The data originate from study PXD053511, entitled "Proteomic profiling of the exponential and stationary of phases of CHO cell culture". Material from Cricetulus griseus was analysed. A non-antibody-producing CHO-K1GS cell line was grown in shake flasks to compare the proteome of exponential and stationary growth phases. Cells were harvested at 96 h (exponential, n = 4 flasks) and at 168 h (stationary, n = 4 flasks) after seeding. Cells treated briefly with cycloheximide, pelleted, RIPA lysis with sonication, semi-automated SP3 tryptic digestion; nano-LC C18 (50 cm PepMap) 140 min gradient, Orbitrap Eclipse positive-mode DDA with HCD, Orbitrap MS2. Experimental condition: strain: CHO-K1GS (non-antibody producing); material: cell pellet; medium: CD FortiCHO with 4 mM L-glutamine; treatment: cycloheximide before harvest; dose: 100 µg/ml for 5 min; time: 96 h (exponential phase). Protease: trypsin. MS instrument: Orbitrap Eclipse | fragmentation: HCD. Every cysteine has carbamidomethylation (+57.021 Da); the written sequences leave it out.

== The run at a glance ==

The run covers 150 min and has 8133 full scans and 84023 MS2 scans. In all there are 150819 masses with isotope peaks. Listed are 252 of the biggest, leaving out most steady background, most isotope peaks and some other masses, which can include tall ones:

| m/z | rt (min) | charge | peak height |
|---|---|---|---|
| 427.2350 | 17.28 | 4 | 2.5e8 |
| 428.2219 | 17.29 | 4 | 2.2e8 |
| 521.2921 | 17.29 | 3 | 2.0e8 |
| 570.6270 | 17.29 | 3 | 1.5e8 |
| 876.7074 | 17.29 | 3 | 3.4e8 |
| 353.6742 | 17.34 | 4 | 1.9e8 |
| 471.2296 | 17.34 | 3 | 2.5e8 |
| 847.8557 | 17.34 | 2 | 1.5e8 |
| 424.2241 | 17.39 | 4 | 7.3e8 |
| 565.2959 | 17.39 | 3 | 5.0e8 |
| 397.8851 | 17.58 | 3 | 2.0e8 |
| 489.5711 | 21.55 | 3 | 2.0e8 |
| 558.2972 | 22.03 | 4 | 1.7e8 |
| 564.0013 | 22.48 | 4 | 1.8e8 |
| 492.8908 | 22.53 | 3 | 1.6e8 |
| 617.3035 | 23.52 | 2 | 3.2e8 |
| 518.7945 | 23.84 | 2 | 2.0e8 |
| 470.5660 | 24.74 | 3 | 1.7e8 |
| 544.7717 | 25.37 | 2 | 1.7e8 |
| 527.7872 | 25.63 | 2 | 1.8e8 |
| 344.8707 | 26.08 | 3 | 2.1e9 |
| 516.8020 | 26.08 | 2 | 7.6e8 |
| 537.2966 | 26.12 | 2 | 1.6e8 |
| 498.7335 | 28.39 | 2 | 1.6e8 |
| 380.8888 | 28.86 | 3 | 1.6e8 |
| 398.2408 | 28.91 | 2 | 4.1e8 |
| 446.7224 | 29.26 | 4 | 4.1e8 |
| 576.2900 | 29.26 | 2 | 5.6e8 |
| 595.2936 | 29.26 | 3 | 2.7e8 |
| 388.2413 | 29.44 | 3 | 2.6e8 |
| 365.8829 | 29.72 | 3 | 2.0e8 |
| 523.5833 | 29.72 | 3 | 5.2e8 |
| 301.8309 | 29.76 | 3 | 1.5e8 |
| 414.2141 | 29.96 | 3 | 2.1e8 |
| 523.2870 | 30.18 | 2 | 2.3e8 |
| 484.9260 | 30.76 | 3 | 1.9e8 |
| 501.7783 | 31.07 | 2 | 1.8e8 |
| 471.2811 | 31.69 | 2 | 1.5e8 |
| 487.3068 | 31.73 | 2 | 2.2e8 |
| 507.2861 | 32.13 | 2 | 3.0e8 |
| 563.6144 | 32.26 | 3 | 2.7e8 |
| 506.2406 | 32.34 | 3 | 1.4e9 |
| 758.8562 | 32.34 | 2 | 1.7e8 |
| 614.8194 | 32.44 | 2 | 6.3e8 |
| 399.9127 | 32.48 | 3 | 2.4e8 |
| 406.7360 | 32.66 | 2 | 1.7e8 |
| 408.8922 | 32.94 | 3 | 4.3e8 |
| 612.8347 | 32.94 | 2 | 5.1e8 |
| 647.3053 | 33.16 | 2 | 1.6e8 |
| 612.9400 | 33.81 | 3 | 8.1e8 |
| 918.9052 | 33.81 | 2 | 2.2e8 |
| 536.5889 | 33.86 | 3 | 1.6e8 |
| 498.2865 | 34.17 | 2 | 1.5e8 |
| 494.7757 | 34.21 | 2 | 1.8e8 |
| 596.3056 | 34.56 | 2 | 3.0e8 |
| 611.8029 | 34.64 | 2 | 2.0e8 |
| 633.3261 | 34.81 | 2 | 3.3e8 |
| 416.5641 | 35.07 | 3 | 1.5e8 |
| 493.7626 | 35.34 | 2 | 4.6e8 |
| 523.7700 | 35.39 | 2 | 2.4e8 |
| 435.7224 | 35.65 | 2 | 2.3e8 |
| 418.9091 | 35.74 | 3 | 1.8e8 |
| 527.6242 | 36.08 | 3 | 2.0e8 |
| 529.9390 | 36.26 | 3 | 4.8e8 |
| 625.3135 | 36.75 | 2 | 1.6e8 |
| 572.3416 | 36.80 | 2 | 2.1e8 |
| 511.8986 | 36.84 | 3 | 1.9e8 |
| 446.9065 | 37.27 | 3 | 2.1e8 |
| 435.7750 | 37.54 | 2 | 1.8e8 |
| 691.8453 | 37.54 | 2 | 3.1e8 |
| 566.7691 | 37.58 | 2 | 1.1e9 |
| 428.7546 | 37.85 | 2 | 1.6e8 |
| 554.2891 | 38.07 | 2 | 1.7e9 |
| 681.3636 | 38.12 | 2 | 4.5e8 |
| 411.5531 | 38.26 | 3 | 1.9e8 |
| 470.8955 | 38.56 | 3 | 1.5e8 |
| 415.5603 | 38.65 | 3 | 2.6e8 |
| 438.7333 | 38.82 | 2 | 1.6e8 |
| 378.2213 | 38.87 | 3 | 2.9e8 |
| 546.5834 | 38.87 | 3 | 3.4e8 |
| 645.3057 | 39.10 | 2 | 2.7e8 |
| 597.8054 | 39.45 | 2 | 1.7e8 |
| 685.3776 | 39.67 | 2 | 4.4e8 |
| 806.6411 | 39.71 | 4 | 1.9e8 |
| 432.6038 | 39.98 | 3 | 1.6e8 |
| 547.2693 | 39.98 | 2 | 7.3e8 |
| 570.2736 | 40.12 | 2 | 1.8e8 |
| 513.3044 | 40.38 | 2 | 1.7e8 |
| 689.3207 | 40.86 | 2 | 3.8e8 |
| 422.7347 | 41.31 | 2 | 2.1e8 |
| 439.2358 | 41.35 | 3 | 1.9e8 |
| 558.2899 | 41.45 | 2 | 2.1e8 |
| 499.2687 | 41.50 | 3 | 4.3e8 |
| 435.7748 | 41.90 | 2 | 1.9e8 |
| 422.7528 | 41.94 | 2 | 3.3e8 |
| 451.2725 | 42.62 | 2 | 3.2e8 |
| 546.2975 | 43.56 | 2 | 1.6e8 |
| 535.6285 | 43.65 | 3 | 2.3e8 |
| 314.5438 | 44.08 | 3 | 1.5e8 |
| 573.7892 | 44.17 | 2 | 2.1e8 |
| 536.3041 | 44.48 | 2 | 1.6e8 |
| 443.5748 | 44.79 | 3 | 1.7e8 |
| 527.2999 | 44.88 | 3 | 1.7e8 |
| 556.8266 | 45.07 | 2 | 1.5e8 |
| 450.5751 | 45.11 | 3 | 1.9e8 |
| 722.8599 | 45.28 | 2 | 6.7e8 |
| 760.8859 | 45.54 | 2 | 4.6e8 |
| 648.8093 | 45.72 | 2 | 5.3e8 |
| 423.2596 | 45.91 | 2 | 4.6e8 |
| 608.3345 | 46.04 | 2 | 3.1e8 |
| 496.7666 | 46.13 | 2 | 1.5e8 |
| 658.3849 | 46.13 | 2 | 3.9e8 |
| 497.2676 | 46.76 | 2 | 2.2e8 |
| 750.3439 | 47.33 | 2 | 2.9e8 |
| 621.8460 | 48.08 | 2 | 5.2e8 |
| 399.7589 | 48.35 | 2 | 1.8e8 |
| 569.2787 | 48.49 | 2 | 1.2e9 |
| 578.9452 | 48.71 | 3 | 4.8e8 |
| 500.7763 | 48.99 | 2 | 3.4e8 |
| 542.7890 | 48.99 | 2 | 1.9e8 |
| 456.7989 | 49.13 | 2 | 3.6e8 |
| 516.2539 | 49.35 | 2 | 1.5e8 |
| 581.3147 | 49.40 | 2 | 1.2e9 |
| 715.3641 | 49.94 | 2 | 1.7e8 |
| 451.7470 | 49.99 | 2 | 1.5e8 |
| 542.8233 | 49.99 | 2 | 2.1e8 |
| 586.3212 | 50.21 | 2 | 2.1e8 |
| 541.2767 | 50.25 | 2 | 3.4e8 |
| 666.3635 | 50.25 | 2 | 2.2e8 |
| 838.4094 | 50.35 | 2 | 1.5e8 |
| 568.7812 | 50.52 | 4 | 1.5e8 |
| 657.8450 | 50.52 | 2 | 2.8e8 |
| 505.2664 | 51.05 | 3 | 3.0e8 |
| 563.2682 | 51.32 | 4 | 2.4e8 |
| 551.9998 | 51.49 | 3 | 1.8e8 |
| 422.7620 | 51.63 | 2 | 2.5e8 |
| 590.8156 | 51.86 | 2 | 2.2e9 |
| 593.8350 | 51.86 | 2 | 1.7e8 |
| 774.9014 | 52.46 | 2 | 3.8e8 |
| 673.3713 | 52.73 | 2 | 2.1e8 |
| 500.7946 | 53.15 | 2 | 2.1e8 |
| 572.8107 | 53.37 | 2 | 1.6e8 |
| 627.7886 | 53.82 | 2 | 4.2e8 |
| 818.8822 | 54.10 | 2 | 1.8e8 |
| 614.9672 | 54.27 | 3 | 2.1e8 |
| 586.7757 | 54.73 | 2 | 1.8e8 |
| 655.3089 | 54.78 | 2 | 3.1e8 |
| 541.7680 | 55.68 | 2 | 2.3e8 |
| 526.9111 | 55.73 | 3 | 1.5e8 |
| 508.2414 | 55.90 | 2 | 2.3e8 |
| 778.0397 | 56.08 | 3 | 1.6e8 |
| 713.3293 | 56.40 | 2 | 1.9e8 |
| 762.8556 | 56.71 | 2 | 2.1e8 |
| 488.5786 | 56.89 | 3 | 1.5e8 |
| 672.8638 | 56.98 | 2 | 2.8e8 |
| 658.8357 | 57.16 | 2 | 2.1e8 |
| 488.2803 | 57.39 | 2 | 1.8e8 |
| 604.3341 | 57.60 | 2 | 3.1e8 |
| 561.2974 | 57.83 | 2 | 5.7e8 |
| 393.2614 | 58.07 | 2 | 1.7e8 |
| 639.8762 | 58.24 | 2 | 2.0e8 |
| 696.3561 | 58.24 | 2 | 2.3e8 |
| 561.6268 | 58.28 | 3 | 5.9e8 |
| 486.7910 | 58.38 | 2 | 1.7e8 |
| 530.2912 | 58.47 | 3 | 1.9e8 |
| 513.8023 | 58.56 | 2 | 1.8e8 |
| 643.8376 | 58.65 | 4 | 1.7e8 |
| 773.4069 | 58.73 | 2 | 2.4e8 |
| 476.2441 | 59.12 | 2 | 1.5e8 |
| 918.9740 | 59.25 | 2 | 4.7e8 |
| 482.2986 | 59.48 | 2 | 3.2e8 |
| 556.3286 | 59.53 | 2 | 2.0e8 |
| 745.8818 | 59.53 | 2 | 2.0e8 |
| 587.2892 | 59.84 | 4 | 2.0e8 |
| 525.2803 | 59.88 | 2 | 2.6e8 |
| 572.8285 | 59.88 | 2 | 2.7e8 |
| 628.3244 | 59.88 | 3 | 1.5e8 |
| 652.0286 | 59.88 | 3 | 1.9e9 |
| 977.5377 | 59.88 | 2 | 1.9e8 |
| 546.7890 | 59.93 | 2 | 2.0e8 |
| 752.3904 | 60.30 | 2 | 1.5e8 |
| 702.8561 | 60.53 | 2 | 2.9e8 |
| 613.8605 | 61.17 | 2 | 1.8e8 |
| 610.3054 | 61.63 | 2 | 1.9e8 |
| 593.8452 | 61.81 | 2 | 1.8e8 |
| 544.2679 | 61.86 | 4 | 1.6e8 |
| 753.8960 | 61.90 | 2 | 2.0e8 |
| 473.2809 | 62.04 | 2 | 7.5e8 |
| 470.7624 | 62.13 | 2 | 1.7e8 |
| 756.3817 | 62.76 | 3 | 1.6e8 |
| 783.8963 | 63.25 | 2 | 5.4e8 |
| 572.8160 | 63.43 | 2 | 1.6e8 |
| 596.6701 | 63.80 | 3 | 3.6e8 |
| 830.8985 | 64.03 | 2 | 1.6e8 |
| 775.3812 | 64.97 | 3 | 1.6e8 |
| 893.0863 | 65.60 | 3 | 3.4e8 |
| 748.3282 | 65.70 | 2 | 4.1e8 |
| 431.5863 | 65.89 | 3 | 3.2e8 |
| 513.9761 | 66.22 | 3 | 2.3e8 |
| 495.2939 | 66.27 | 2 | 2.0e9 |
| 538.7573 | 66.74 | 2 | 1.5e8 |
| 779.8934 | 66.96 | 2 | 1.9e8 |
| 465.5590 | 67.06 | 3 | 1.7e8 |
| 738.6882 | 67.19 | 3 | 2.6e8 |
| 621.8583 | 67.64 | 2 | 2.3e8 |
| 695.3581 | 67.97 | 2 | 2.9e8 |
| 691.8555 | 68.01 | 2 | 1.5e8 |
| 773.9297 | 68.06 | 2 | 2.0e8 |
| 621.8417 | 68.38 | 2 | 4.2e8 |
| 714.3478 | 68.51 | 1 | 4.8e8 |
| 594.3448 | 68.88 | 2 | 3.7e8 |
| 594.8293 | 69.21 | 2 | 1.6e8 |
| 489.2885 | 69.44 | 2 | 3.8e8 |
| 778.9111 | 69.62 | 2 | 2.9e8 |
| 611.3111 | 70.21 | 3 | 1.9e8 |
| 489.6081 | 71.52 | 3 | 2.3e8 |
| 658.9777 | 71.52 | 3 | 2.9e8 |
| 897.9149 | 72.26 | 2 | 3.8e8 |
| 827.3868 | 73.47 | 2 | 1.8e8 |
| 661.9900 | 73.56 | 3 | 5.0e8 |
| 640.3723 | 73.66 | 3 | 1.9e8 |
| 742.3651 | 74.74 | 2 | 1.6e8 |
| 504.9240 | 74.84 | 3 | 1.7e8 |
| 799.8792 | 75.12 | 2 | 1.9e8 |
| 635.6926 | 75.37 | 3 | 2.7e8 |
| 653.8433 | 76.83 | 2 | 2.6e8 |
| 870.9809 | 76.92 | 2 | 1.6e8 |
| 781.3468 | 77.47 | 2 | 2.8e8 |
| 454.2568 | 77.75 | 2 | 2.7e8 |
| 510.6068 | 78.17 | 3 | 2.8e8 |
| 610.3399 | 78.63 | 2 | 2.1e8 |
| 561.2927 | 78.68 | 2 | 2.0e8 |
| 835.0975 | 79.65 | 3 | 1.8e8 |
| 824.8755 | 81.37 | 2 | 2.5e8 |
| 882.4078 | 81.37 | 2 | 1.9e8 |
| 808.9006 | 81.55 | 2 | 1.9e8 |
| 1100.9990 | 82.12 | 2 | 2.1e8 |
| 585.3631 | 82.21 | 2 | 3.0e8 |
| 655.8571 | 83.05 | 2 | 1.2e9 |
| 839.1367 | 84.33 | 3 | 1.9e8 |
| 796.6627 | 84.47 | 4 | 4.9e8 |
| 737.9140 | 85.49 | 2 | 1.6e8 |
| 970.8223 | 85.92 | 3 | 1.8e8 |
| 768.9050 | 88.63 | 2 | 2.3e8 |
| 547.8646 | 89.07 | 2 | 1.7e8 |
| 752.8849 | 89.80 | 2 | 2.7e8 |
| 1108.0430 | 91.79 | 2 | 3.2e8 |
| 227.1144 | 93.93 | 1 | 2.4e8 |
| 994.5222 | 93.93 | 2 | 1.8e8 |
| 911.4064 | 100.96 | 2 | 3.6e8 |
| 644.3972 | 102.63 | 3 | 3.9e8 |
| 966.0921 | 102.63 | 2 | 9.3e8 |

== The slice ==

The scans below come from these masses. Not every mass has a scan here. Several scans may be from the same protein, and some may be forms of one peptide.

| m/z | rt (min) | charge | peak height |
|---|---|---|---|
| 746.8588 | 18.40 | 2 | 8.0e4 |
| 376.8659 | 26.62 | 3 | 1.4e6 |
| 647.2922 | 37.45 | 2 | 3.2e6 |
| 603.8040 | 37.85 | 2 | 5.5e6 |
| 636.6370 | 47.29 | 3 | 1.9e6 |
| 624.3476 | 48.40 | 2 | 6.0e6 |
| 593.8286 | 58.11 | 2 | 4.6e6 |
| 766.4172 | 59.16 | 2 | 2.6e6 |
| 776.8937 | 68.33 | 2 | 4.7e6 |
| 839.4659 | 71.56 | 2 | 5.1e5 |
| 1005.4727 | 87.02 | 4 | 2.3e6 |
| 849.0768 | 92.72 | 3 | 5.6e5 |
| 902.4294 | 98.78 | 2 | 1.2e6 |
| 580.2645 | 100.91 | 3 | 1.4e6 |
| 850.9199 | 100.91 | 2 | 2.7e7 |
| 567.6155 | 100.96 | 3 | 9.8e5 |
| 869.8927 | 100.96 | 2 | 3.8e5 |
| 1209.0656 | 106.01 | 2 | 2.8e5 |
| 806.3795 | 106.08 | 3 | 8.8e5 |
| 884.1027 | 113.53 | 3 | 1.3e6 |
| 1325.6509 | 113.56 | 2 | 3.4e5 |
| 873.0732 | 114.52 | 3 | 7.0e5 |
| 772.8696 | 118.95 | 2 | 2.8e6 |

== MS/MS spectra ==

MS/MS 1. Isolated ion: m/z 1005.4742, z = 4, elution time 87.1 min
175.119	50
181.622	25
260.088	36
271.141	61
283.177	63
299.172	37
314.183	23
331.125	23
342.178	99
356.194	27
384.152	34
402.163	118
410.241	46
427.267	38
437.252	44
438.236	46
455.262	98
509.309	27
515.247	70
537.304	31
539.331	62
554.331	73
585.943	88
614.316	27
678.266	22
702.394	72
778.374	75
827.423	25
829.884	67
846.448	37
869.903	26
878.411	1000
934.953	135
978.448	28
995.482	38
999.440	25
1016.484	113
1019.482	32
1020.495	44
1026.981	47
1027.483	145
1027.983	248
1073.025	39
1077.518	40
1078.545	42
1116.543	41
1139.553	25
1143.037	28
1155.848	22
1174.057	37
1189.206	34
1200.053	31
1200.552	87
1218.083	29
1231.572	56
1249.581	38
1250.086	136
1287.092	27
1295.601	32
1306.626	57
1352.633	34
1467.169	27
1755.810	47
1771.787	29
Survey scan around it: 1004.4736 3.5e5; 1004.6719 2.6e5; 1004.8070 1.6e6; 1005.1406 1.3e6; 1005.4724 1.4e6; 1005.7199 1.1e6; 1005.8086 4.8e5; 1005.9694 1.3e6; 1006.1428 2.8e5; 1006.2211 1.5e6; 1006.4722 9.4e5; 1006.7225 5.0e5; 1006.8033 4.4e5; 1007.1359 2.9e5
Peak annotations:
mz,ion
175.119,y1
271.141,b3
299.172,int. NAL
314.183,a4
342.178,b4
427.267,a5
437.252,y3
438.236,b5-NH3
455.262,b5
537.304,b6-NH3
554.331,b6
585.943,y15 3+
678.266,int. PPCHAD
778.374,y6
827.423,b9
829.884,y14 2+
869.903,y15-NH3 2+
878.411,y15 2+
934.953,y16 2+
978.448,y25 3+
1016.484,y17 2+
1073.025,y18 2+
1078.545,y9
1116.543,y19 2+
1155.848,y30 3+
1174.057,y20 2+
1231.572,y21 2+
1287.092,y22-NH3 2+
1295.601,y22 2+
1467.169,y25 2+
1755.810,y15
Plausible peptides:
1. GVNALVSDAMQDDLQDDSLYLPPCHADATKPEDVYR	90%
From: Polymerase (RNA) I polypeptide E (Polr1e, A0A8C2QDS2)
Apparently also in the isolation window: SGDAAIVDMVPGKPM[+15.9949]CVESFSDYPPLGR (3+, m/z 1004.47): b3 260.088, b4 331.125, b5 402.163, b6 515.247, y5 539.331, b7 614.316, y6 702.394

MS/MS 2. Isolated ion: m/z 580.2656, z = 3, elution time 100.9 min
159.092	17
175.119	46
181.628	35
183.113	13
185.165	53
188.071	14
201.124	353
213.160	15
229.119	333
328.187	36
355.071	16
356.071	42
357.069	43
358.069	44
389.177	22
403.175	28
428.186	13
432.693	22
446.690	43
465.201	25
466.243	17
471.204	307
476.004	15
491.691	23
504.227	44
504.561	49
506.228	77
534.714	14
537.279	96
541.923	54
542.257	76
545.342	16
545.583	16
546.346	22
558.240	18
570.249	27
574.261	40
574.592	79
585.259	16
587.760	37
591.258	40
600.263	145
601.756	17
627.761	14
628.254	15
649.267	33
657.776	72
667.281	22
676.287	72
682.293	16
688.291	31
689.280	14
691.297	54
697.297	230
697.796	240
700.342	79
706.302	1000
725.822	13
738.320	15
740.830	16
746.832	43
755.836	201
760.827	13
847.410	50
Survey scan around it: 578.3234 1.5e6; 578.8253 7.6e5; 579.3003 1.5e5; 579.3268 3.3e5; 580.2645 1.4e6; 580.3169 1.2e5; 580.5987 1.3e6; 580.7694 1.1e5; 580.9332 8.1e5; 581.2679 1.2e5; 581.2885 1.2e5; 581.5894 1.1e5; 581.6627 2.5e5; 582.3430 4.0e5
Peak annotations:
mz,ion
175.119,y1
185.165,int. LV-CO
201.124,a2
213.160,int. LV
229.119,b2
328.187,b3
466.243,y3
471.204,y11 3+
504.227,y12 3+
504.561,y12 3+ M+1
537.279,y4
541.923,y13 3+
542.257,y13 3+ M+1
574.261,prec-H2O 3+
574.592,prec-NH3 3+
649.267,y10-NH3 2+
657.776,y10 2+
691.297,b6
697.297,y11-H2O 2+
697.796,y11-NH3 2+
700.342,y5
706.302,y11 2+
746.832,y12-H2O 2+
755.836,y12 2+
847.410,y6
Plausible peptides:
1. DLVPDLSNFYAQYR + a calcium ion in place of two protons (+37.947 Da) (site open)	90%
From: Succinate dehydrogenase [ubiquinone] iron-sulfur subunit, mitochondrial (Sdhb, A0A3L7I8S0)

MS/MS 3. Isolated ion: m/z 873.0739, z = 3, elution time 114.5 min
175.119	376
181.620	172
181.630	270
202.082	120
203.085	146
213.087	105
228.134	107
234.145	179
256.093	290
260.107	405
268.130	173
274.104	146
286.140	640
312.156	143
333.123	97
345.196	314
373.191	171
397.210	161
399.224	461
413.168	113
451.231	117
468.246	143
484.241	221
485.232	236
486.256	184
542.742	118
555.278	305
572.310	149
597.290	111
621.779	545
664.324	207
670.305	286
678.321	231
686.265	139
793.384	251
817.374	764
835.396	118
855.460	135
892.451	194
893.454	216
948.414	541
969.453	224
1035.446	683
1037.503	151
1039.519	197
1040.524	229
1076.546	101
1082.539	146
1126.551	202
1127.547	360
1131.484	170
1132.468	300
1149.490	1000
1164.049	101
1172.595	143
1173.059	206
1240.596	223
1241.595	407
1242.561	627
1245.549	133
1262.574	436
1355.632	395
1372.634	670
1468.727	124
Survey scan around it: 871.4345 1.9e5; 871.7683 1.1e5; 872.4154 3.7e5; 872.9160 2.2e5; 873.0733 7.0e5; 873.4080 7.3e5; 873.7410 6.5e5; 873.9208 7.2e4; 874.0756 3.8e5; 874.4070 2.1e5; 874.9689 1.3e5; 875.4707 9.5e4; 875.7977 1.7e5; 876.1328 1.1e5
Peak annotations:
mz,ion
202.082,int. NS
213.087,int. DP
228.134,int. LN
234.145,y2
256.093,b3-H2O
274.104,b3
333.123,int. NSM
397.210,y3
413.168,int. PDEA
484.241,y4
555.278,y5
621.779,b12 2+
670.305,y6
678.321,b13 2+
686.265,b7
817.374,y7
835.396,b16 2+
948.414,y8
1035.446,y9
1131.484,y10-H2O
1132.468,y10-NH3
1149.490,y10
1164.049,y21-NH3 2+
1242.561,b12
1245.549,y11-NH3
1262.574,y11
1355.632,b13
1468.727,b14
Plausible peptides:
1. ASDPDEAKLAEDILNSMFDASYSK	99%
From: Protein flightless-1 homolog (Flii, A0A9J7GCW7)

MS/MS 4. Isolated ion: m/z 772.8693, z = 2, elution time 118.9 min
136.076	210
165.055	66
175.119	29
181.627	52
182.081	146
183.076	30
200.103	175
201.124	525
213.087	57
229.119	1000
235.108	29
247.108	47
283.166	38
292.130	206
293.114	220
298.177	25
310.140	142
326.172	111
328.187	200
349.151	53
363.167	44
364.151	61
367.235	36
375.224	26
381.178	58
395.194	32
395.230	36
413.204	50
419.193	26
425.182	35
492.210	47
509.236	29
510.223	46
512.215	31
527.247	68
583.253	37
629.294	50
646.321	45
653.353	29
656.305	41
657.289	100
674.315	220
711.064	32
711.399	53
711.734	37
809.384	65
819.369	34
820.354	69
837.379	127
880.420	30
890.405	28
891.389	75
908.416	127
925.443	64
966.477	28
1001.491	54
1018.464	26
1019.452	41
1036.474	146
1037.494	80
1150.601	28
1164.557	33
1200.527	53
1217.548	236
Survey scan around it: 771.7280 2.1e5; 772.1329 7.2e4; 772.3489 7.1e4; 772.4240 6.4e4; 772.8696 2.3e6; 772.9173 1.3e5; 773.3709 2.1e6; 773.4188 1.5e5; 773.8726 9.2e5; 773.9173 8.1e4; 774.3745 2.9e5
Peak annotations:
mz,ion
136.076,Imm-Y
182.081,y1
200.103,int. AQ
201.124,a2
213.087,int. PD
229.119,b2
235.108,int. YA
292.130,y2-H2O
293.114,y2-NH3
310.140,y2
326.172,int. PDL
328.187,b3
349.151,int. SNF
363.167,y3-H2O
364.151,y3-NH3
381.178,y3
413.204,int. PDLS
425.182,int. NFY
512.215,int. SNFY
527.247,int. PDLSN
653.353,b6
674.315,int. PDLSNF
1001.491,b9
1164.557,b10
1200.527,y10-NH3
1217.548,y10
Plausible peptides:
1. DLVPDLSNFYAQY	99%
From: Succinate dehydrogenase [ubiquinone] iron-sulfur subunit, mitochondrial (Sdhb, A0A3L7I8S0)

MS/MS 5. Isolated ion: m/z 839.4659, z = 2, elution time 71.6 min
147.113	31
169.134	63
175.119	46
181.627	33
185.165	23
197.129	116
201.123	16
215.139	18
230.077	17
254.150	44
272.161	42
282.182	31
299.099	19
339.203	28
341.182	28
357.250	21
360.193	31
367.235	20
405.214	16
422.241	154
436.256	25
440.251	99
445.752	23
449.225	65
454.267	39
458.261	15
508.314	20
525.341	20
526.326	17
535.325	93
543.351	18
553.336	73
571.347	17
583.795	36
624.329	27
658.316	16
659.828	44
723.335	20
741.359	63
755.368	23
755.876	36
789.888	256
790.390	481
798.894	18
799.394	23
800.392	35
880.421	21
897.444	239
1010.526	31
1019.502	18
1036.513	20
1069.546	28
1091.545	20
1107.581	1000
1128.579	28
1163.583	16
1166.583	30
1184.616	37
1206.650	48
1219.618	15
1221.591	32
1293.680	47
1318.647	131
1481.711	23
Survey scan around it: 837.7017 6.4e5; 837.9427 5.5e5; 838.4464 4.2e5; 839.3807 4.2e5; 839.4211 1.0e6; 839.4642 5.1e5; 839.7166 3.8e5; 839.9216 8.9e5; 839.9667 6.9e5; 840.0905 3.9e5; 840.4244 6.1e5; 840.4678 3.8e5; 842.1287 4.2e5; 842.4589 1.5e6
Peak annotations:
mz,ion
169.134,int. VP-CO
175.119,y1
197.129,int. VP
201.123,int. LS
215.139,int. TL
254.150,b3-H2O
272.161,b3
367.235,b4-H2O
449.225,y8 2+
454.267,b5-H2O
543.351,a6
553.336,b6-H2O
571.347,b6
800.392,y7
880.421,y8-NH3
897.444,y8
1010.526,y9
1107.581,y10
1206.650,y11
1293.680,y12
Plausible peptides:
1. LGTLSVPLPPPQTSDR	98%
From: Polymerase (RNA) I polypeptide E (Polr1e, A0A8C2QDS2)

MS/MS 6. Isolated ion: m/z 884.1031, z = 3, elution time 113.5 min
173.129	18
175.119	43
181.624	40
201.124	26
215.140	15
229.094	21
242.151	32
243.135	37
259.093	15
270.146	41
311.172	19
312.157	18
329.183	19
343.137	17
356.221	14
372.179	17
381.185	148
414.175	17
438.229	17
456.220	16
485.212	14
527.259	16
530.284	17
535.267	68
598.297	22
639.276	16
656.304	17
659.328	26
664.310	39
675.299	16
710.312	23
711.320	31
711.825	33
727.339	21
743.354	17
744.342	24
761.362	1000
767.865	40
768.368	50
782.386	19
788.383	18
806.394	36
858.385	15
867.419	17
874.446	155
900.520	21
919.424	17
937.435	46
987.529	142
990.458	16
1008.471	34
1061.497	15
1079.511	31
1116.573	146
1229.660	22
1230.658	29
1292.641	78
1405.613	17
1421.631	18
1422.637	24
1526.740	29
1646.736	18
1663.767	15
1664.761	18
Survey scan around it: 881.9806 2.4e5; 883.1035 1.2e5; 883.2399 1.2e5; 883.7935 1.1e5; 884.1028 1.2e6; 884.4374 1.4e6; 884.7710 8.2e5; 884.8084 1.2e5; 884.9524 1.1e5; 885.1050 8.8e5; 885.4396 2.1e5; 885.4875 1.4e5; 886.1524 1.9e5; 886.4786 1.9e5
Peak annotations:
mz,ion
173.129,a2
175.119,y1
201.124,b2
215.140,int. LE-CO
229.094,int. NN
243.135,int. LE
259.093,int. EE
270.146,b3-H2O
343.137,int. NNN
356.221,int. LEL
372.179,y6-H2O 2+
381.185,y6 2+
414.175,int. ANNN
456.220,int. NNNL
530.284,b5
535.267,y4
659.328,b6
664.310,y5
743.354,y6-H2O
744.342,y6-NH3
761.362,y6
788.383,b7-H2O
806.394,b7
874.446,y7
919.424,b8-H2O
937.435,b8
987.529,y8
990.458,b9-H2O
1008.471,b9
1061.497,b10-H2O
1079.511,b10
1116.573,y9
1229.660,y10
1230.658,y10 M+1
1421.631,b13
1422.637,b13 M+1
1646.736,b15-NH3
1663.767,b15
1664.761,b15 M+1
Plausible peptides:
1. LSSLEEFMAANNNLELIPESLCR	99%
From: Protein flightless-1 homolog (Flii, A0A9J7GCW7)

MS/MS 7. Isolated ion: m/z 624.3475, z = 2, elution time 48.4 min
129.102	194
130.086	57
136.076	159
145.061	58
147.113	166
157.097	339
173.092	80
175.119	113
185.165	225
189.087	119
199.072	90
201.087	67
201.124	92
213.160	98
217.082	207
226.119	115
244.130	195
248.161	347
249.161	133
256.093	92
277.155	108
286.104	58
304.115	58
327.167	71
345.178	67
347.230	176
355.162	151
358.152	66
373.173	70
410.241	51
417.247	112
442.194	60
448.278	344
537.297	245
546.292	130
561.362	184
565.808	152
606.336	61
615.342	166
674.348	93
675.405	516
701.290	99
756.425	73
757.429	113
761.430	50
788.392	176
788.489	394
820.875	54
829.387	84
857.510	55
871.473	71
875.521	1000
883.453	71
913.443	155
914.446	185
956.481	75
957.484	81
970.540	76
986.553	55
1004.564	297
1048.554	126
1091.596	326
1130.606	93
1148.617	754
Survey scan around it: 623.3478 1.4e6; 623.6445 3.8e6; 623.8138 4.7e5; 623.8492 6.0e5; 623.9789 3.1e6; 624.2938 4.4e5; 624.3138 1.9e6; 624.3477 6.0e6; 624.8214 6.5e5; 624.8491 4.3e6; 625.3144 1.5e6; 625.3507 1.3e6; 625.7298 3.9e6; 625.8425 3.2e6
Peak annotations:
mz,ion
129.102,a2
130.086,y1-NH3
145.061,int. GS
147.113,y1
157.097,b2
189.087,int. SE-CO
199.072,int. SE-H2O
201.124,int. SL
217.082,int. SE
226.119,b3-H2O
244.130,b3
248.161,y2
286.104,int. SES-H2O
304.115,int. SES
345.178,a4
347.230,y3
355.162,b4-H2O
373.173,b4
442.194,b5-H2O
448.278,y4
537.297,y10-H2O 2+
561.362,y5
565.808,y11-H2O 2+
615.342,prec-H2O 2+
675.405,y6
788.489,y7
857.510,y8-H2O
875.521,y8
883.453,b9-H2O
986.553,y9-H2O
1004.564,y9
1091.596,y10
1130.606,y11-H2O
1148.617,y11
Plausible peptides:
1. VGSESLNLTVTK	99%
From: Polymerase (RNA) I polypeptide E (Polr1e, A0A8C2QDS2)
Apparently also in the isolation window: IVYGHLDDPANQEIER (3+, m/z 623.64): y1 175.119, b2 213.160, y3 417.247, y4 546.292, y5 674.348, y6 788.392, b8 913.443, y8 956.481

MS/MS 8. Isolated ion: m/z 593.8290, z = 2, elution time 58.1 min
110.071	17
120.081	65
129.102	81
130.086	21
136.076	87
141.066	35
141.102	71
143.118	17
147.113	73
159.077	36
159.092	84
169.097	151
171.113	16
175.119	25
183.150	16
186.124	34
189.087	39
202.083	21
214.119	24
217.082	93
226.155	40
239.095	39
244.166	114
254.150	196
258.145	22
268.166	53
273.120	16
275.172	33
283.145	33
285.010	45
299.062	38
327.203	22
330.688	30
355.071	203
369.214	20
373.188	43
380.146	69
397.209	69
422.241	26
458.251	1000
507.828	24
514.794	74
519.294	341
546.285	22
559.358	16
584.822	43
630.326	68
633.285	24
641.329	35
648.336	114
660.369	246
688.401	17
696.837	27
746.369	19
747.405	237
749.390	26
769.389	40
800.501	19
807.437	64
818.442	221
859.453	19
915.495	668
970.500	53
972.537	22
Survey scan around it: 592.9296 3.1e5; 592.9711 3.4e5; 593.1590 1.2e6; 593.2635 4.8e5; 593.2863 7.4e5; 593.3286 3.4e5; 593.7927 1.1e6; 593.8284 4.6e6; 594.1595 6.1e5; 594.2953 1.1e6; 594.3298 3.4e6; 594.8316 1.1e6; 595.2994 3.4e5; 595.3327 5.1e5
Peak annotations:
mz,ion
120.081,Imm-F
129.102,y1-H2O
130.086,y1-NH3
141.066,b2-H2O
141.102,int. PA-CO
143.118,int. AV-CO
147.113,y1
159.077,b2
169.097,int. PA
171.113,int. AV
244.166,a3
254.150,b3-H2O
258.145,y2-NH3
268.166,int. PAV
275.172,y2
369.214,b4
373.188,int. PFQ
397.209,int. PAVE
422.241,y3
458.251,y8 2+
514.794,y9 2+
519.294,y4
584.822,prec-H2O 2+
630.326,y5-H2O
641.329,int. PAVEPF
648.336,y5
747.405,y6
818.442,y7
915.495,y8
Plausible peptides:
1. GTLPAVEPFQK	99%
From: DNA-directed RNA polymerases I and III subunit RPAC2 (LOC113830954, A0A8C2MRR7)
Apparently also in the isolation window: NVLLLGEDGAGK (2+, m/z 593.33): b2 214.119, b3 327.203, y7 633.285, y8 746.369, y9 859.453, y10 972.537

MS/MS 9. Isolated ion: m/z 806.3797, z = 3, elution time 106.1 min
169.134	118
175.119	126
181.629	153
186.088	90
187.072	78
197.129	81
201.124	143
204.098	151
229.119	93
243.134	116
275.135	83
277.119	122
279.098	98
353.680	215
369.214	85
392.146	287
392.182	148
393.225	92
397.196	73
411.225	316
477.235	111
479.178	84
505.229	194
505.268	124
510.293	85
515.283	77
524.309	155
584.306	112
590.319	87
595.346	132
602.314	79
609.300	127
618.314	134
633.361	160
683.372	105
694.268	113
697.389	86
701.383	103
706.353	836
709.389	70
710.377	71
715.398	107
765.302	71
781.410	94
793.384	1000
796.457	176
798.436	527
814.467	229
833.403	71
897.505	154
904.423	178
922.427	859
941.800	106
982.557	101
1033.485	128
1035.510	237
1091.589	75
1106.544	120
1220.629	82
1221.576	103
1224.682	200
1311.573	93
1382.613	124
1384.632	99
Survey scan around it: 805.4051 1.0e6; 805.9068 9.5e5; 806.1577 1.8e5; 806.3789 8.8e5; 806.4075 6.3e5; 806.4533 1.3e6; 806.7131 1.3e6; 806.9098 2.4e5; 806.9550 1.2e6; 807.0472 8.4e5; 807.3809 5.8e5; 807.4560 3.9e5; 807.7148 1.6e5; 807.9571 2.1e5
Peak annotations:
mz,ion
175.119,y1
187.072,int. DA
201.124,int. LS
229.119,int. DI
243.134,int. LE
277.119,b2
279.098,int. YD
353.680,y6 2+
392.146,b3
393.225,y3
397.196,y7 2+
477.235,a4
479.178,int. AEYD
505.229,b4
590.319,a5
609.300,y5
618.314,b5
706.353,y6
793.384,y7
833.403,b7
922.427,y8
1033.485,b9
1035.510,y9
1106.544,y10
1221.576,y11
1311.573,b11
1382.613,b12
1384.632,y12
Plausible peptides:
1. FEDILSQAEYDALESPSEAFR	99%
From: Polymerase (RNA) I polypeptide E (Polr1e, A0A8C2QDS2)

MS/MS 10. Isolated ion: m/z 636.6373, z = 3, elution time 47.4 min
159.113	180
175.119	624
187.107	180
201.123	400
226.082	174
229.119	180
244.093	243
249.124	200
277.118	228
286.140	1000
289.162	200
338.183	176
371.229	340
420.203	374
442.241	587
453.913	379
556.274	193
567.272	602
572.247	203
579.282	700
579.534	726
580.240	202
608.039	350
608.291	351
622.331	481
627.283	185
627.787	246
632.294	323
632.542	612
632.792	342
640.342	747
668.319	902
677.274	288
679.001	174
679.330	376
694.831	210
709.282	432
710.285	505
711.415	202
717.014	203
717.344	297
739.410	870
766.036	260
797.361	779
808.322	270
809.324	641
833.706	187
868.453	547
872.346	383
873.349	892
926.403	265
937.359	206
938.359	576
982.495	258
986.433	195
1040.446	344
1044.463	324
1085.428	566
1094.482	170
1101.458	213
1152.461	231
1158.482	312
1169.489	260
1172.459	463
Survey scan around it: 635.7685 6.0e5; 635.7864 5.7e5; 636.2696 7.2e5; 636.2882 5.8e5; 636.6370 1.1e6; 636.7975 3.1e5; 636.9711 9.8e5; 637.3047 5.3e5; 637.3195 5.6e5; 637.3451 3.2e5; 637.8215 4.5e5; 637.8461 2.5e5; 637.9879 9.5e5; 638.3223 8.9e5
Peak annotations:
mz,ion
175.119,y1
289.162,y2
420.203,y3
442.241,b4
556.274,b10 2+
567.272,y4
622.331,b6-H2O
640.342,b6
668.319,y5
711.415,a7
739.410,b7
797.361,y6
868.453,b8
926.403,y7
982.495,b9
1040.446,y8
1152.461,y9-NH3
1169.489,y9
Plausible peptides:
1. ARVDPTVENEETFMNR	99%
From: Mortality factor 4 like 1 (LOC118239857, A0A8C2NAS2)

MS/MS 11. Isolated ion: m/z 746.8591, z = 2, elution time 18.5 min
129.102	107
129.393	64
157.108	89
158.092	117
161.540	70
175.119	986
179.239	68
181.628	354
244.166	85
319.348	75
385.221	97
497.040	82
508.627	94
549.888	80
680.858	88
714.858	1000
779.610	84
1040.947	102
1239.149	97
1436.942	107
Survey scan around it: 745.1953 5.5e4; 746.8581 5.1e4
Peak annotations: none
Plausible peptides: unidentified

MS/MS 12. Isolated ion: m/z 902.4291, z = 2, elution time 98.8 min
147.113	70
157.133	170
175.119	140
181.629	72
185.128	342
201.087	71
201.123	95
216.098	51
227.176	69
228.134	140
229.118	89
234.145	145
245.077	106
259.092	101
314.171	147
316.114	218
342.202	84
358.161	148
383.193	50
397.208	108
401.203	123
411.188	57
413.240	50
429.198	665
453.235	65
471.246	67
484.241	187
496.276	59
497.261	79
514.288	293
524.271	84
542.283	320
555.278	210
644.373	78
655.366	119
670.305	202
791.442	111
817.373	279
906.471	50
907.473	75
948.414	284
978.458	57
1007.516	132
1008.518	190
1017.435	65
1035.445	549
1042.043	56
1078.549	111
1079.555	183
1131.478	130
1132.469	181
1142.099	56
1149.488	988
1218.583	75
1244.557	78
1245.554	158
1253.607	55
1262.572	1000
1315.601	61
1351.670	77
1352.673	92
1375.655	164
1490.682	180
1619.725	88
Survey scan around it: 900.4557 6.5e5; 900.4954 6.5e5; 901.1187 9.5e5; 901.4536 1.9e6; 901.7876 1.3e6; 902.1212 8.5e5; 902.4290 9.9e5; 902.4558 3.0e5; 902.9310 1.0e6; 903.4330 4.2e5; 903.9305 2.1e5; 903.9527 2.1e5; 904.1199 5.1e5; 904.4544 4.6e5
Relative to scan 3, the neutral mass is about 813.36 Da lighter. Shared peaks include that scan's y4, y5, y6, y7, y8, y9, y10 and y11. Shifted by that mass: that scan's b12 to 429.198 (b4 here), b13 to 542.283 (b5 here), b14 to 655.366 (b6 here).
Peak annotations:
mz,ion
147.113,y1
157.133,a2
185.128,b2
201.087,int. AE
201.123,int. DI-CO
227.176,int. IL
228.134,int. LN
229.118,int. DI
234.145,y2
245.077,int. ED
314.171,b3
316.114,int. AED
342.202,int. DIL
358.161,int. EDI
397.208,y3
401.203,a4
411.188,b4-H2O
429.198,b4
471.246,int. EDIL
484.241,y4
514.288,a5
524.271,b5-H2O
542.283,b5
555.278,y5
655.366,b6
670.305,y6
817.373,y7
948.414,y8
1017.435,y9-H2O
1035.445,y9
1131.478,y10-H2O
1132.469,y10-NH3
1149.488,y10
1244.557,y11-H2O
1245.554,y11-NH3
1262.572,y11
1375.655,y12
1490.682,y13
1619.725,y14
Plausible peptides:
1. LAEDILNSMFDASYSK	99%
From: Protein flightless-1 homolog (Flii, A0A9J7GCW7)

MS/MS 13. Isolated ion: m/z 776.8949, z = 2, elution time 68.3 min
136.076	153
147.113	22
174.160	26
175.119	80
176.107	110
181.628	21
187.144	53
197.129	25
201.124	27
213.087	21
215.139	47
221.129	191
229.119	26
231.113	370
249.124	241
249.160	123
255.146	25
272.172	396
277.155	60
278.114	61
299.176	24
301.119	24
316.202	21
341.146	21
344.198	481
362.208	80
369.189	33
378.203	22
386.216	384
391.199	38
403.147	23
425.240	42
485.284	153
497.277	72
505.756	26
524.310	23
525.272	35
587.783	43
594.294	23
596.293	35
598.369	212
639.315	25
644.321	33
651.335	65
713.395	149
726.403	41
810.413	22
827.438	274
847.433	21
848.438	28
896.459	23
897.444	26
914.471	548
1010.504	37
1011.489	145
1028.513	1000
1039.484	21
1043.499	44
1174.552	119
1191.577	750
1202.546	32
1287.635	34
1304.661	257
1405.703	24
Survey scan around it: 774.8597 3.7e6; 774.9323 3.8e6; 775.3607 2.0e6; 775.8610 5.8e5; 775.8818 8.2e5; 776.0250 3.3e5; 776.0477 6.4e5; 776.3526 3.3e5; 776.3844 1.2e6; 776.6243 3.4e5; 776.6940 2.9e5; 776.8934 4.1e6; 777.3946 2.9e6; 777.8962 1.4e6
Peak annotations:
mz,ion
136.076,Imm-Y
175.119,y1
187.144,int. TL-CO
197.129,int. TL-H2O
201.124,int. DL-CO
215.139,int. TL
221.129,a2
229.119,int. DL
231.113,b2-H2O
249.124,b2
249.160,int. LY-CO
255.146,y2-NH3
272.172,y2
277.155,int. LY
278.114,int. YN
344.198,b3-H2O
362.208,b3
369.189,y3-NH3
378.203,int. TLY
386.216,y3
391.199,int. LYN
485.284,y4
497.277,a4
505.756,y9-H2O 2+
525.272,b4
587.783,y10-NH3 2+
596.293,y10 2+
598.369,y5
639.315,b5
644.321,y11-NH3 2+
713.395,y6
810.413,y7-NH3
827.438,y7
896.459,y8-H2O
897.444,y8-NH3
914.471,y8
1010.504,y9-H2O
1011.489,y9-NH3
1028.513,y9
1174.552,y10-NH3
1191.577,y10
1287.635,y11-NH3
1304.661,y11
1405.703,y12
Plausible peptides:
1. FTLYNSNDLVNPR	99%
From: Polymerase (RNA) I polypeptide E (Polr1e, A0A8C2QDS2)

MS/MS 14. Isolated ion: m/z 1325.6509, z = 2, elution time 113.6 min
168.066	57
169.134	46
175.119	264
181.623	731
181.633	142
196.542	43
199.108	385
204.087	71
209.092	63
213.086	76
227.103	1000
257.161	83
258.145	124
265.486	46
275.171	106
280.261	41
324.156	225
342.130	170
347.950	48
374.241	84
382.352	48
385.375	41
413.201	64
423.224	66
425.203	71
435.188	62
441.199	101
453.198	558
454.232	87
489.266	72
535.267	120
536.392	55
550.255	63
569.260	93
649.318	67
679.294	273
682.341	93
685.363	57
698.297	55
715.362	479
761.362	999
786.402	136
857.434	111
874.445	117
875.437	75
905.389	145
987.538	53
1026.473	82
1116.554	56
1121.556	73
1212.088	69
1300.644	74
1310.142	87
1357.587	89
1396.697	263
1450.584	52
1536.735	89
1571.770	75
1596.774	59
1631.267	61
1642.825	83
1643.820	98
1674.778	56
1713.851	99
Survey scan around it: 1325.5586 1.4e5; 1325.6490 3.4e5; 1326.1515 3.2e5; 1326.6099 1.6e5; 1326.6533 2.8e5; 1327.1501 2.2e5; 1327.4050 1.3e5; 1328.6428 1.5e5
The same neutral mass as scan 6, at another charge and at about the same time. Shared peaks include that scan's y1, y4, y6, y7 and y8.
Peak annotations:
mz,ion
175.119,y1
535.267,y4
761.362,y6
786.402,y13 2+
857.434,y15 2+
874.445,y7
987.538,y8
1571.770,y13
1642.825,y14
1643.820,y14 M+1
1713.851,y15
Plausible peptides:
1. LSSLEEFMAANNNLELIPESLCR	90%
From: Protein flightless-1 homolog (Flii, A0A9J7GCW7)

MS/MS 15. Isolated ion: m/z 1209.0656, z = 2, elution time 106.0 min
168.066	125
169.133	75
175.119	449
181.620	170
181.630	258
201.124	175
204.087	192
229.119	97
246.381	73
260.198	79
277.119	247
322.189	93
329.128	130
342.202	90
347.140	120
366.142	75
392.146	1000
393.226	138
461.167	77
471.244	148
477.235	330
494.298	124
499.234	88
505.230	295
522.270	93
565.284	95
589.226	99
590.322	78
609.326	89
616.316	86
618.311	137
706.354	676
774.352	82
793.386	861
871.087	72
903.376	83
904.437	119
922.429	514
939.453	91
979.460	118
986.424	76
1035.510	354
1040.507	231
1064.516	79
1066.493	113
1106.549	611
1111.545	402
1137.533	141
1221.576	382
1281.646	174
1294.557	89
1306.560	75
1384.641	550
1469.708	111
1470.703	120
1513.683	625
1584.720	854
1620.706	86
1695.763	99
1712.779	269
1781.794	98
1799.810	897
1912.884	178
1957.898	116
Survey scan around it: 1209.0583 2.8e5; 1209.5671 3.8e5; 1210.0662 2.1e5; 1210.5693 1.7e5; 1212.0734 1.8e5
The same neutral mass as scan 9, at another charge and at about the same time. Recurring here: scan 9's y3, y6, y7, y8, y9, y10, y11 and y12.
Peak annotations:
mz,ion
175.119,y1
201.124,int. LS
229.119,int. DI
277.119,b2
322.189,y2
342.202,int. DIL
392.146,b3
393.226,y3
471.244,int. EDIL
477.235,a4
505.230,b4
522.270,y4
590.322,a5
618.311,b5
706.354,y6
793.386,y7
904.437,b8
922.429,y8
1035.510,y9
1106.549,y10
1221.576,y11
1294.557,b11-NH3
1384.641,y12
1513.683,y13
1584.720,y14
1695.763,y15-NH3
1712.779,y15
1781.794,y16-H2O
1799.810,y16
1912.884,y17
Plausible peptides:
1. FEDILSQAEYDALESPSEAFR	99%
From: Polymerase (RNA) I polypeptide E (Polr1e, A0A8C2QDS2)

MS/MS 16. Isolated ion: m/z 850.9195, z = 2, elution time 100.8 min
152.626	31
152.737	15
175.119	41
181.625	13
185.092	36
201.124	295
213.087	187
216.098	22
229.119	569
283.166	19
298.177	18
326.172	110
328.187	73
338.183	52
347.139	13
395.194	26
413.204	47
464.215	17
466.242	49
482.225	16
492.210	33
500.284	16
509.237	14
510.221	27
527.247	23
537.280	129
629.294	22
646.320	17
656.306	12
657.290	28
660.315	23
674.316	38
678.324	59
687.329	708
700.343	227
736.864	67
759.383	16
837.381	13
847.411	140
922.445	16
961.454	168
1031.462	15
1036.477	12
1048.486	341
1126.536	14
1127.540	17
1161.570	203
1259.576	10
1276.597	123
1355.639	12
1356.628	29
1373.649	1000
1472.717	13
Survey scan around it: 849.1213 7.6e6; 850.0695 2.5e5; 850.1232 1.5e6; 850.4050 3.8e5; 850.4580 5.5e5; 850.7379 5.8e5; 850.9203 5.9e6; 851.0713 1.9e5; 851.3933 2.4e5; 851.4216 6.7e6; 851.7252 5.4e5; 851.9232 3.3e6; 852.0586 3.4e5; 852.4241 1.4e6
Compared with scan 2, this peptide measures about 37.95 Da lighter. Shared peaks include scan 2's b2, b3, y1, y3, y4, y5 and y6. Moved by the same mass, divided by the ion's charge: scan 2's y11 2+ to 687.329, y12 2+ to 736.864.
Peak annotations:
mz,ion
175.119,y1
185.092,int. PD-CO
201.124,a2
213.087,int. PD
229.119,b2
326.172,int. PDL
328.187,b3
338.183,y2
413.204,int. PDLS
466.242,y3
527.247,int. PDLSN
537.280,y4
674.316,int. PDLSNF
678.324,y11-H2O 2+
687.329,y11 2+
700.343,y5
736.864,y12 2+
847.411,y6
961.454,y7
1031.462,y8-NH3
1048.486,y8
1161.570,y9
1259.576,y10-NH3
1276.597,y10
1355.639,y11-H2O
1356.628,y11-NH3
1373.649,y11
1472.717,y12
Plausible peptides:
1. DLVPDLSNFYAQYR	99%
From: Succinate dehydrogenase [ubiquinone] iron-sulfur subunit, mitochondrial (Sdhb, A0A3L7I8S0)
Apparently also in the isolation window: SQMIYEIIDNSQGFYVCPVER (3+, m/z 850.07): b2 216.098, b3 347.139, y4 500.284, y5 660.315, y6 759.383, y7 922.445, y9 1126.536

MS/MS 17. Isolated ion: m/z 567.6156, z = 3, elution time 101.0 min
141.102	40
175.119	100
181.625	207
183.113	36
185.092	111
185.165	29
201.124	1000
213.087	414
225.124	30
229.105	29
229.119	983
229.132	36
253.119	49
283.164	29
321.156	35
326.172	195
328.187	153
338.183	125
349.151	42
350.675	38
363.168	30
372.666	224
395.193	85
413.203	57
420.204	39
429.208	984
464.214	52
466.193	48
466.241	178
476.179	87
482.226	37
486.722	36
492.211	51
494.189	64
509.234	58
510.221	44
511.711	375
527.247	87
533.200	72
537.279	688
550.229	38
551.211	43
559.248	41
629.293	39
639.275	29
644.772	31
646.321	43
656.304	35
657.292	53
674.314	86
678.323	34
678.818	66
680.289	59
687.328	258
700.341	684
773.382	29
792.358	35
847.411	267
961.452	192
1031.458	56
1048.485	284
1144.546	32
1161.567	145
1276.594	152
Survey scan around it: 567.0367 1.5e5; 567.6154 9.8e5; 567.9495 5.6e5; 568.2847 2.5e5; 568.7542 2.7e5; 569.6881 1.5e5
Same neutral mass as scan 16, in a different charge state and at about the same time. The peaks in common include that scan's y4, y5, y6, y7, y8, y9, y10 and y11 2+.
Peak annotations:
mz,ion
175.119,y1
185.092,int. PD-CO
201.124,a2
213.087,int. PD
229.119,b2
321.156,y2-NH3
326.172,int. PDL
328.187,b3
338.183,y2
349.151,int. SNF
350.675,y5 2+
363.168,int. YAQ
413.203,int. PDLS
466.241,y3
527.247,int. PDLSN
537.279,y4
674.314,int. PDLSNF
678.323,y11-H2O 2+
678.818,y11-NH3 2+
687.328,y11 2+
700.341,y5
847.411,y6
961.452,y7
1031.458,y8-NH3
1048.485,y8
1144.546,y9-NH3
1161.567,y9
1276.594,y10
Plausible peptides:
1. DLVPDLSNFYAQYR	99%
From: Succinate dehydrogenase [ubiquinone] iron-sulfur subunit, mitochondrial (Sdhb, A0A3L7I8S0)

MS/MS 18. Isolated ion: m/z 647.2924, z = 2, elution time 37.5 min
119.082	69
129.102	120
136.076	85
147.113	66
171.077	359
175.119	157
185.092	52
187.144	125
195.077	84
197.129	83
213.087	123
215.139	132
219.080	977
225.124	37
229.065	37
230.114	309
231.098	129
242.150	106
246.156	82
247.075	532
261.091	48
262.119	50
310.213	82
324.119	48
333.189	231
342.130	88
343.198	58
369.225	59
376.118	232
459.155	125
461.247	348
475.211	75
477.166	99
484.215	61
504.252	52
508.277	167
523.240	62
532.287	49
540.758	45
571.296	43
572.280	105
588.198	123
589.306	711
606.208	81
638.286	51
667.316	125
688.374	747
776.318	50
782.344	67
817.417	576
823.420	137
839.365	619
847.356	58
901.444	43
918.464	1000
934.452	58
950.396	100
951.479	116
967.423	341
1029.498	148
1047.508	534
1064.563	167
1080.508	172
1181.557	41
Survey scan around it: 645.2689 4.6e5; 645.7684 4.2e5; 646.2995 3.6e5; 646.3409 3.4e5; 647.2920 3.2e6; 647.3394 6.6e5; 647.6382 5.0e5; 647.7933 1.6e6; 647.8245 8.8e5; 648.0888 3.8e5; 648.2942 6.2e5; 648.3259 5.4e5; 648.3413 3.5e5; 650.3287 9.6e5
Peak annotations:
mz,ion
175.119,y1
213.087,int. ET-H2O
219.080,a2
229.065,b2-H2O
231.098,int. ET
246.156,y2
247.075,b2
261.091,int. ME
333.189,y3
376.118,b3
459.155,b4-H2O
461.247,y4
477.166,b4
571.296,y5-H2O
572.280,y5-NH3
588.198,b5-H2O
589.306,y5
606.208,b5
638.286,prec-H2O 2+
688.374,y6
817.417,y7
901.444,y8-NH3
918.464,y8
1029.498,y9-H2O
1047.508,y9
Plausible peptides:
1. DMETEVQQSAR	99%
From: Polymerase (RNA) I polypeptide E (Polr1e, A0A8C2QDS2)
Apparently also in the isolation window: LTLQGDYNQSR (2+, m/z 647.82): b2 215.139, y4 504.252, y5 667.316, y6 782.344, y7 839.365, y8 967.423, y9 1080.508, y10 1181.557

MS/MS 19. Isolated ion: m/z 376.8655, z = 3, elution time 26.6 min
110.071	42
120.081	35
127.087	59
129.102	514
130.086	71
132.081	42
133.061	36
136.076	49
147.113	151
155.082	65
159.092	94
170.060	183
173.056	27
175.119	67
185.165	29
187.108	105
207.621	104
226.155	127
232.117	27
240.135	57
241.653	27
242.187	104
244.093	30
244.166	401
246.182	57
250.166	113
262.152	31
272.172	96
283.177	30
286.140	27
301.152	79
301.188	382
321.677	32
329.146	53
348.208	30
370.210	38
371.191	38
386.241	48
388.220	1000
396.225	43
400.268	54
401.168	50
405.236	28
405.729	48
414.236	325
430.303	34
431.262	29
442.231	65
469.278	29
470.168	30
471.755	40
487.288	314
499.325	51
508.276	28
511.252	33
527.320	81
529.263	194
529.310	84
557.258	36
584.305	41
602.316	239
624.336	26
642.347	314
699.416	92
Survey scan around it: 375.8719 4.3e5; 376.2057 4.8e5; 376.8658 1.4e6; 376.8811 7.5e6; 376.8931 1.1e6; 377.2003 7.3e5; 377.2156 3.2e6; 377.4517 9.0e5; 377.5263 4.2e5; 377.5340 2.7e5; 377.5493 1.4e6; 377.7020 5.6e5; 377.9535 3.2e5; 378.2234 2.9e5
Peak annotations:
mz,ion
159.092,Imm-W
175.119,y1
272.172,y2
371.191,prec-NH3 3+
400.268,y3
405.236,y7-H2O 2+
405.729,y7-NH3 2+
470.168,b4-NH3
471.755,y8 2+
529.310,y4
699.416,y6
Plausible peptides:
1. WDQGLEKPR	90%
From: Protein flightless-1 homolog (Flii, A0A9J7GCW7)

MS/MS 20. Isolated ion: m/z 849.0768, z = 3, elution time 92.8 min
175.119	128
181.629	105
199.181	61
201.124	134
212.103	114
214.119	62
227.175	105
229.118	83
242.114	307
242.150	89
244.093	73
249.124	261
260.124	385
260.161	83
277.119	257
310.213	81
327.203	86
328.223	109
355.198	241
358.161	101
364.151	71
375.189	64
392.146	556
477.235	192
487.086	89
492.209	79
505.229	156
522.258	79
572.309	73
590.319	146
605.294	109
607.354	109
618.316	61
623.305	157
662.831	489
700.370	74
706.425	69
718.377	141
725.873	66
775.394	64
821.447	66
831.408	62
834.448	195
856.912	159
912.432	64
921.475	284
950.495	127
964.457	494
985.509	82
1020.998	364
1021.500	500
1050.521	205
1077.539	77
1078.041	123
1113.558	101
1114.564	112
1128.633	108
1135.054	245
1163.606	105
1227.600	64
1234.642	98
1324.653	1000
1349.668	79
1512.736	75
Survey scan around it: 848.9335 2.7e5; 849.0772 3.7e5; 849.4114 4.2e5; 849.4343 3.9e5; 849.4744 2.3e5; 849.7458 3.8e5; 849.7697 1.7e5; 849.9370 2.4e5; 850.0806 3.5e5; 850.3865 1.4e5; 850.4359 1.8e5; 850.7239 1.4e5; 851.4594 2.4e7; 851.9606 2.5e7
Against scan 9, the neutral mass is about 128.09 Da heavier. Shared peaks include that scan's b2, b3, b4 and b5. Moved by the same mass: scan 9's y6 to 834.448 (y7 here), y7 to 921.475 (y8 here), y8 to 1050.521 (y9 here), y9 to 1163.606 (y10 here), y10 to 1234.642 (y11 here).
Peak annotations:
mz,ion
249.124,a2
277.119,b2
358.161,int. EDI
364.151,a3
392.146,b3
477.235,a4
492.209,int. QAEY
505.229,b4
590.319,a5
618.316,b5
834.448,y7
856.912,y15 2+
912.432,y16-NH3 2+
921.475,y8
964.457,y17 2+
1020.998,y18 2+
1021.500,y18 2+ M+1
1050.521,y9
1077.539,y19 2+
1078.041,y19 2+ M+1
1135.054,y20 2+
1163.606,y10
1234.642,y11
1349.668,y12
1512.736,y13
Plausible peptides:
1. FEDILSQAEYDALESPSEAFRK	99%
From: Polymerase (RNA) I polypeptide E (Polr1e, A0A8C2QDS2)

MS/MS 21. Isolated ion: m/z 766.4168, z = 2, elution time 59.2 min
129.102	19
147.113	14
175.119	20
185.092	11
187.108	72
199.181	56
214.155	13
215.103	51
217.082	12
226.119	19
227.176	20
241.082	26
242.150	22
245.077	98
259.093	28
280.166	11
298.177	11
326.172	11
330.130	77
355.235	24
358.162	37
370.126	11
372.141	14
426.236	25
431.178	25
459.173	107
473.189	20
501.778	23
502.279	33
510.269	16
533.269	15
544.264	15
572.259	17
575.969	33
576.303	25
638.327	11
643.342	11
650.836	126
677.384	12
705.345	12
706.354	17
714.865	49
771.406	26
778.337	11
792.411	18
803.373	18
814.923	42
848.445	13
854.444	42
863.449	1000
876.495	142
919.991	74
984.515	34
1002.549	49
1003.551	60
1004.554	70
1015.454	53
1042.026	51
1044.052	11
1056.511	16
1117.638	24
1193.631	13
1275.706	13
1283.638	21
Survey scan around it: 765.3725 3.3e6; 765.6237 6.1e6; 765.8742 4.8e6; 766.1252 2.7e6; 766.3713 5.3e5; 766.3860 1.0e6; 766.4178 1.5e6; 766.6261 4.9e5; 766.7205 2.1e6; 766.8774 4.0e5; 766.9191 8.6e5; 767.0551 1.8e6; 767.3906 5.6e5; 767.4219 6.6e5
Peak annotations:
mz,ion
175.119,y1
510.269,b6-H2O
638.327,b7-H2O
876.495,y7
1004.554,y8
1117.638,y9
1275.706,y11
Plausible peptides:
1. AGQGTLQPSLYQIR	90%
From: Protein flightless-1 homolog (Flii, A0A9J7GCW7)
Apparently also in the isolation window: LLQIIDRDGEEEEEEEEPLDESSVKK (4+, m/z 765.37): y1 147.113, b2 227.176, b3 355.235, y6 677.384, y7 792.411, y9 1002.549

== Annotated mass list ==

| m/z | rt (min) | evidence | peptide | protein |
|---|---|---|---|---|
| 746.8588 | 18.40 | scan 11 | no label | - |
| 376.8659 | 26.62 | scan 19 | WDQGLEKPR | Flii |
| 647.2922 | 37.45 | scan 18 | DMETEVQQSAR | Polr1e |
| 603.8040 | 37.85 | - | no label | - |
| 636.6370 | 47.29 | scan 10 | ARVDPTVENEETFMNR | Mortality factor 4 like 1 (A0A8C2NAS2) |
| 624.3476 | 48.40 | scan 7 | VGSESLNLTVTK | Polr1e |
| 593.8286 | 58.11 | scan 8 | GTLPAVEPFQK | DNA-directed RNA polymerases I and III subunit RPAC2 (A0A8C2MRR7) |
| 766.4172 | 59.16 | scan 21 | AGQGTLQPSLYQIR | Flii |
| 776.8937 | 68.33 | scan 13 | FTLYNSNDLVNPR | Polr1e |
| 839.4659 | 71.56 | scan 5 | LGTLSVPLPPPQTSDR | Polr1e |
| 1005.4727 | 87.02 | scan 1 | GVNALVSDAMQDDLQDDSLYLPPCHADATKPEDVYR | Polr1e |
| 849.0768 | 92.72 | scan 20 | FEDILSQAEYDALESPSEAFRK | Polr1e |
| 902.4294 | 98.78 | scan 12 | LAEDILNSMFDASYSK | Flii |
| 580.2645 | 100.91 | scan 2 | DLVPDLSNFYAQYR with a calcium ion in place of two protons (+37.947 Da); the site is not settled | Sdhb |
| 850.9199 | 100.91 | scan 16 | DLVPDLSNFYAQYR | Sdhb |
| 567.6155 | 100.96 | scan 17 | DLVPDLSNFYAQYR | Sdhb |
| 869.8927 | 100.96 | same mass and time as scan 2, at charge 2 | DLVPDLSNFYAQYR, carrying a calcium ion in place of two protons (+37.947 Da) at an undetermined site | Sdhb |
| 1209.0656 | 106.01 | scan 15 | FEDILSQAEYDALESPSEAFR | Polr1e |
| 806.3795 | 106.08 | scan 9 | FEDILSQAEYDALESPSEAFR | Polr1e |
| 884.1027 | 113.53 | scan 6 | LSSLEEFMAANNNLELIPESLCR | Flii |
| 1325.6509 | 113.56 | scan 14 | LSSLEEFMAANNNLELIPESLCR | Flii |
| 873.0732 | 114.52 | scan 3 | ASDPDEAKLAEDILNSMFDASYSK | Flii |
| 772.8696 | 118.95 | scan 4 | DLVPDLSNFYAQY | Sdhb |

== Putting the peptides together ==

- Scans 1, 5, 7, 9, 13, 15, 18 and 20: 7 peptides of Polymerase (RNA) I polypeptide E (Polr1e, A0A8C2QDS2). These scans cover residues 15-25, 56-68, 212-223, 233-290 and 449-464 of its 472 residues.
- Scans 2, 4, 16 and 17: 2 peptides of Succinate dehydrogenase [ubiquinone] iron-sulfur subunit, mitochondrial (Sdhb, A0A3L7I8S0). These scans cover residues 144-157 of its 286 residues.
- Scans 3, 6, 12, 14, 19 and 21: 5 peptides of Protein flightless-1 homolog (Flii, A0A9J7GCW7). These scans cover residues 316-338, 476-484, 1049-1062 and 1110-1133 of its 1271 residues.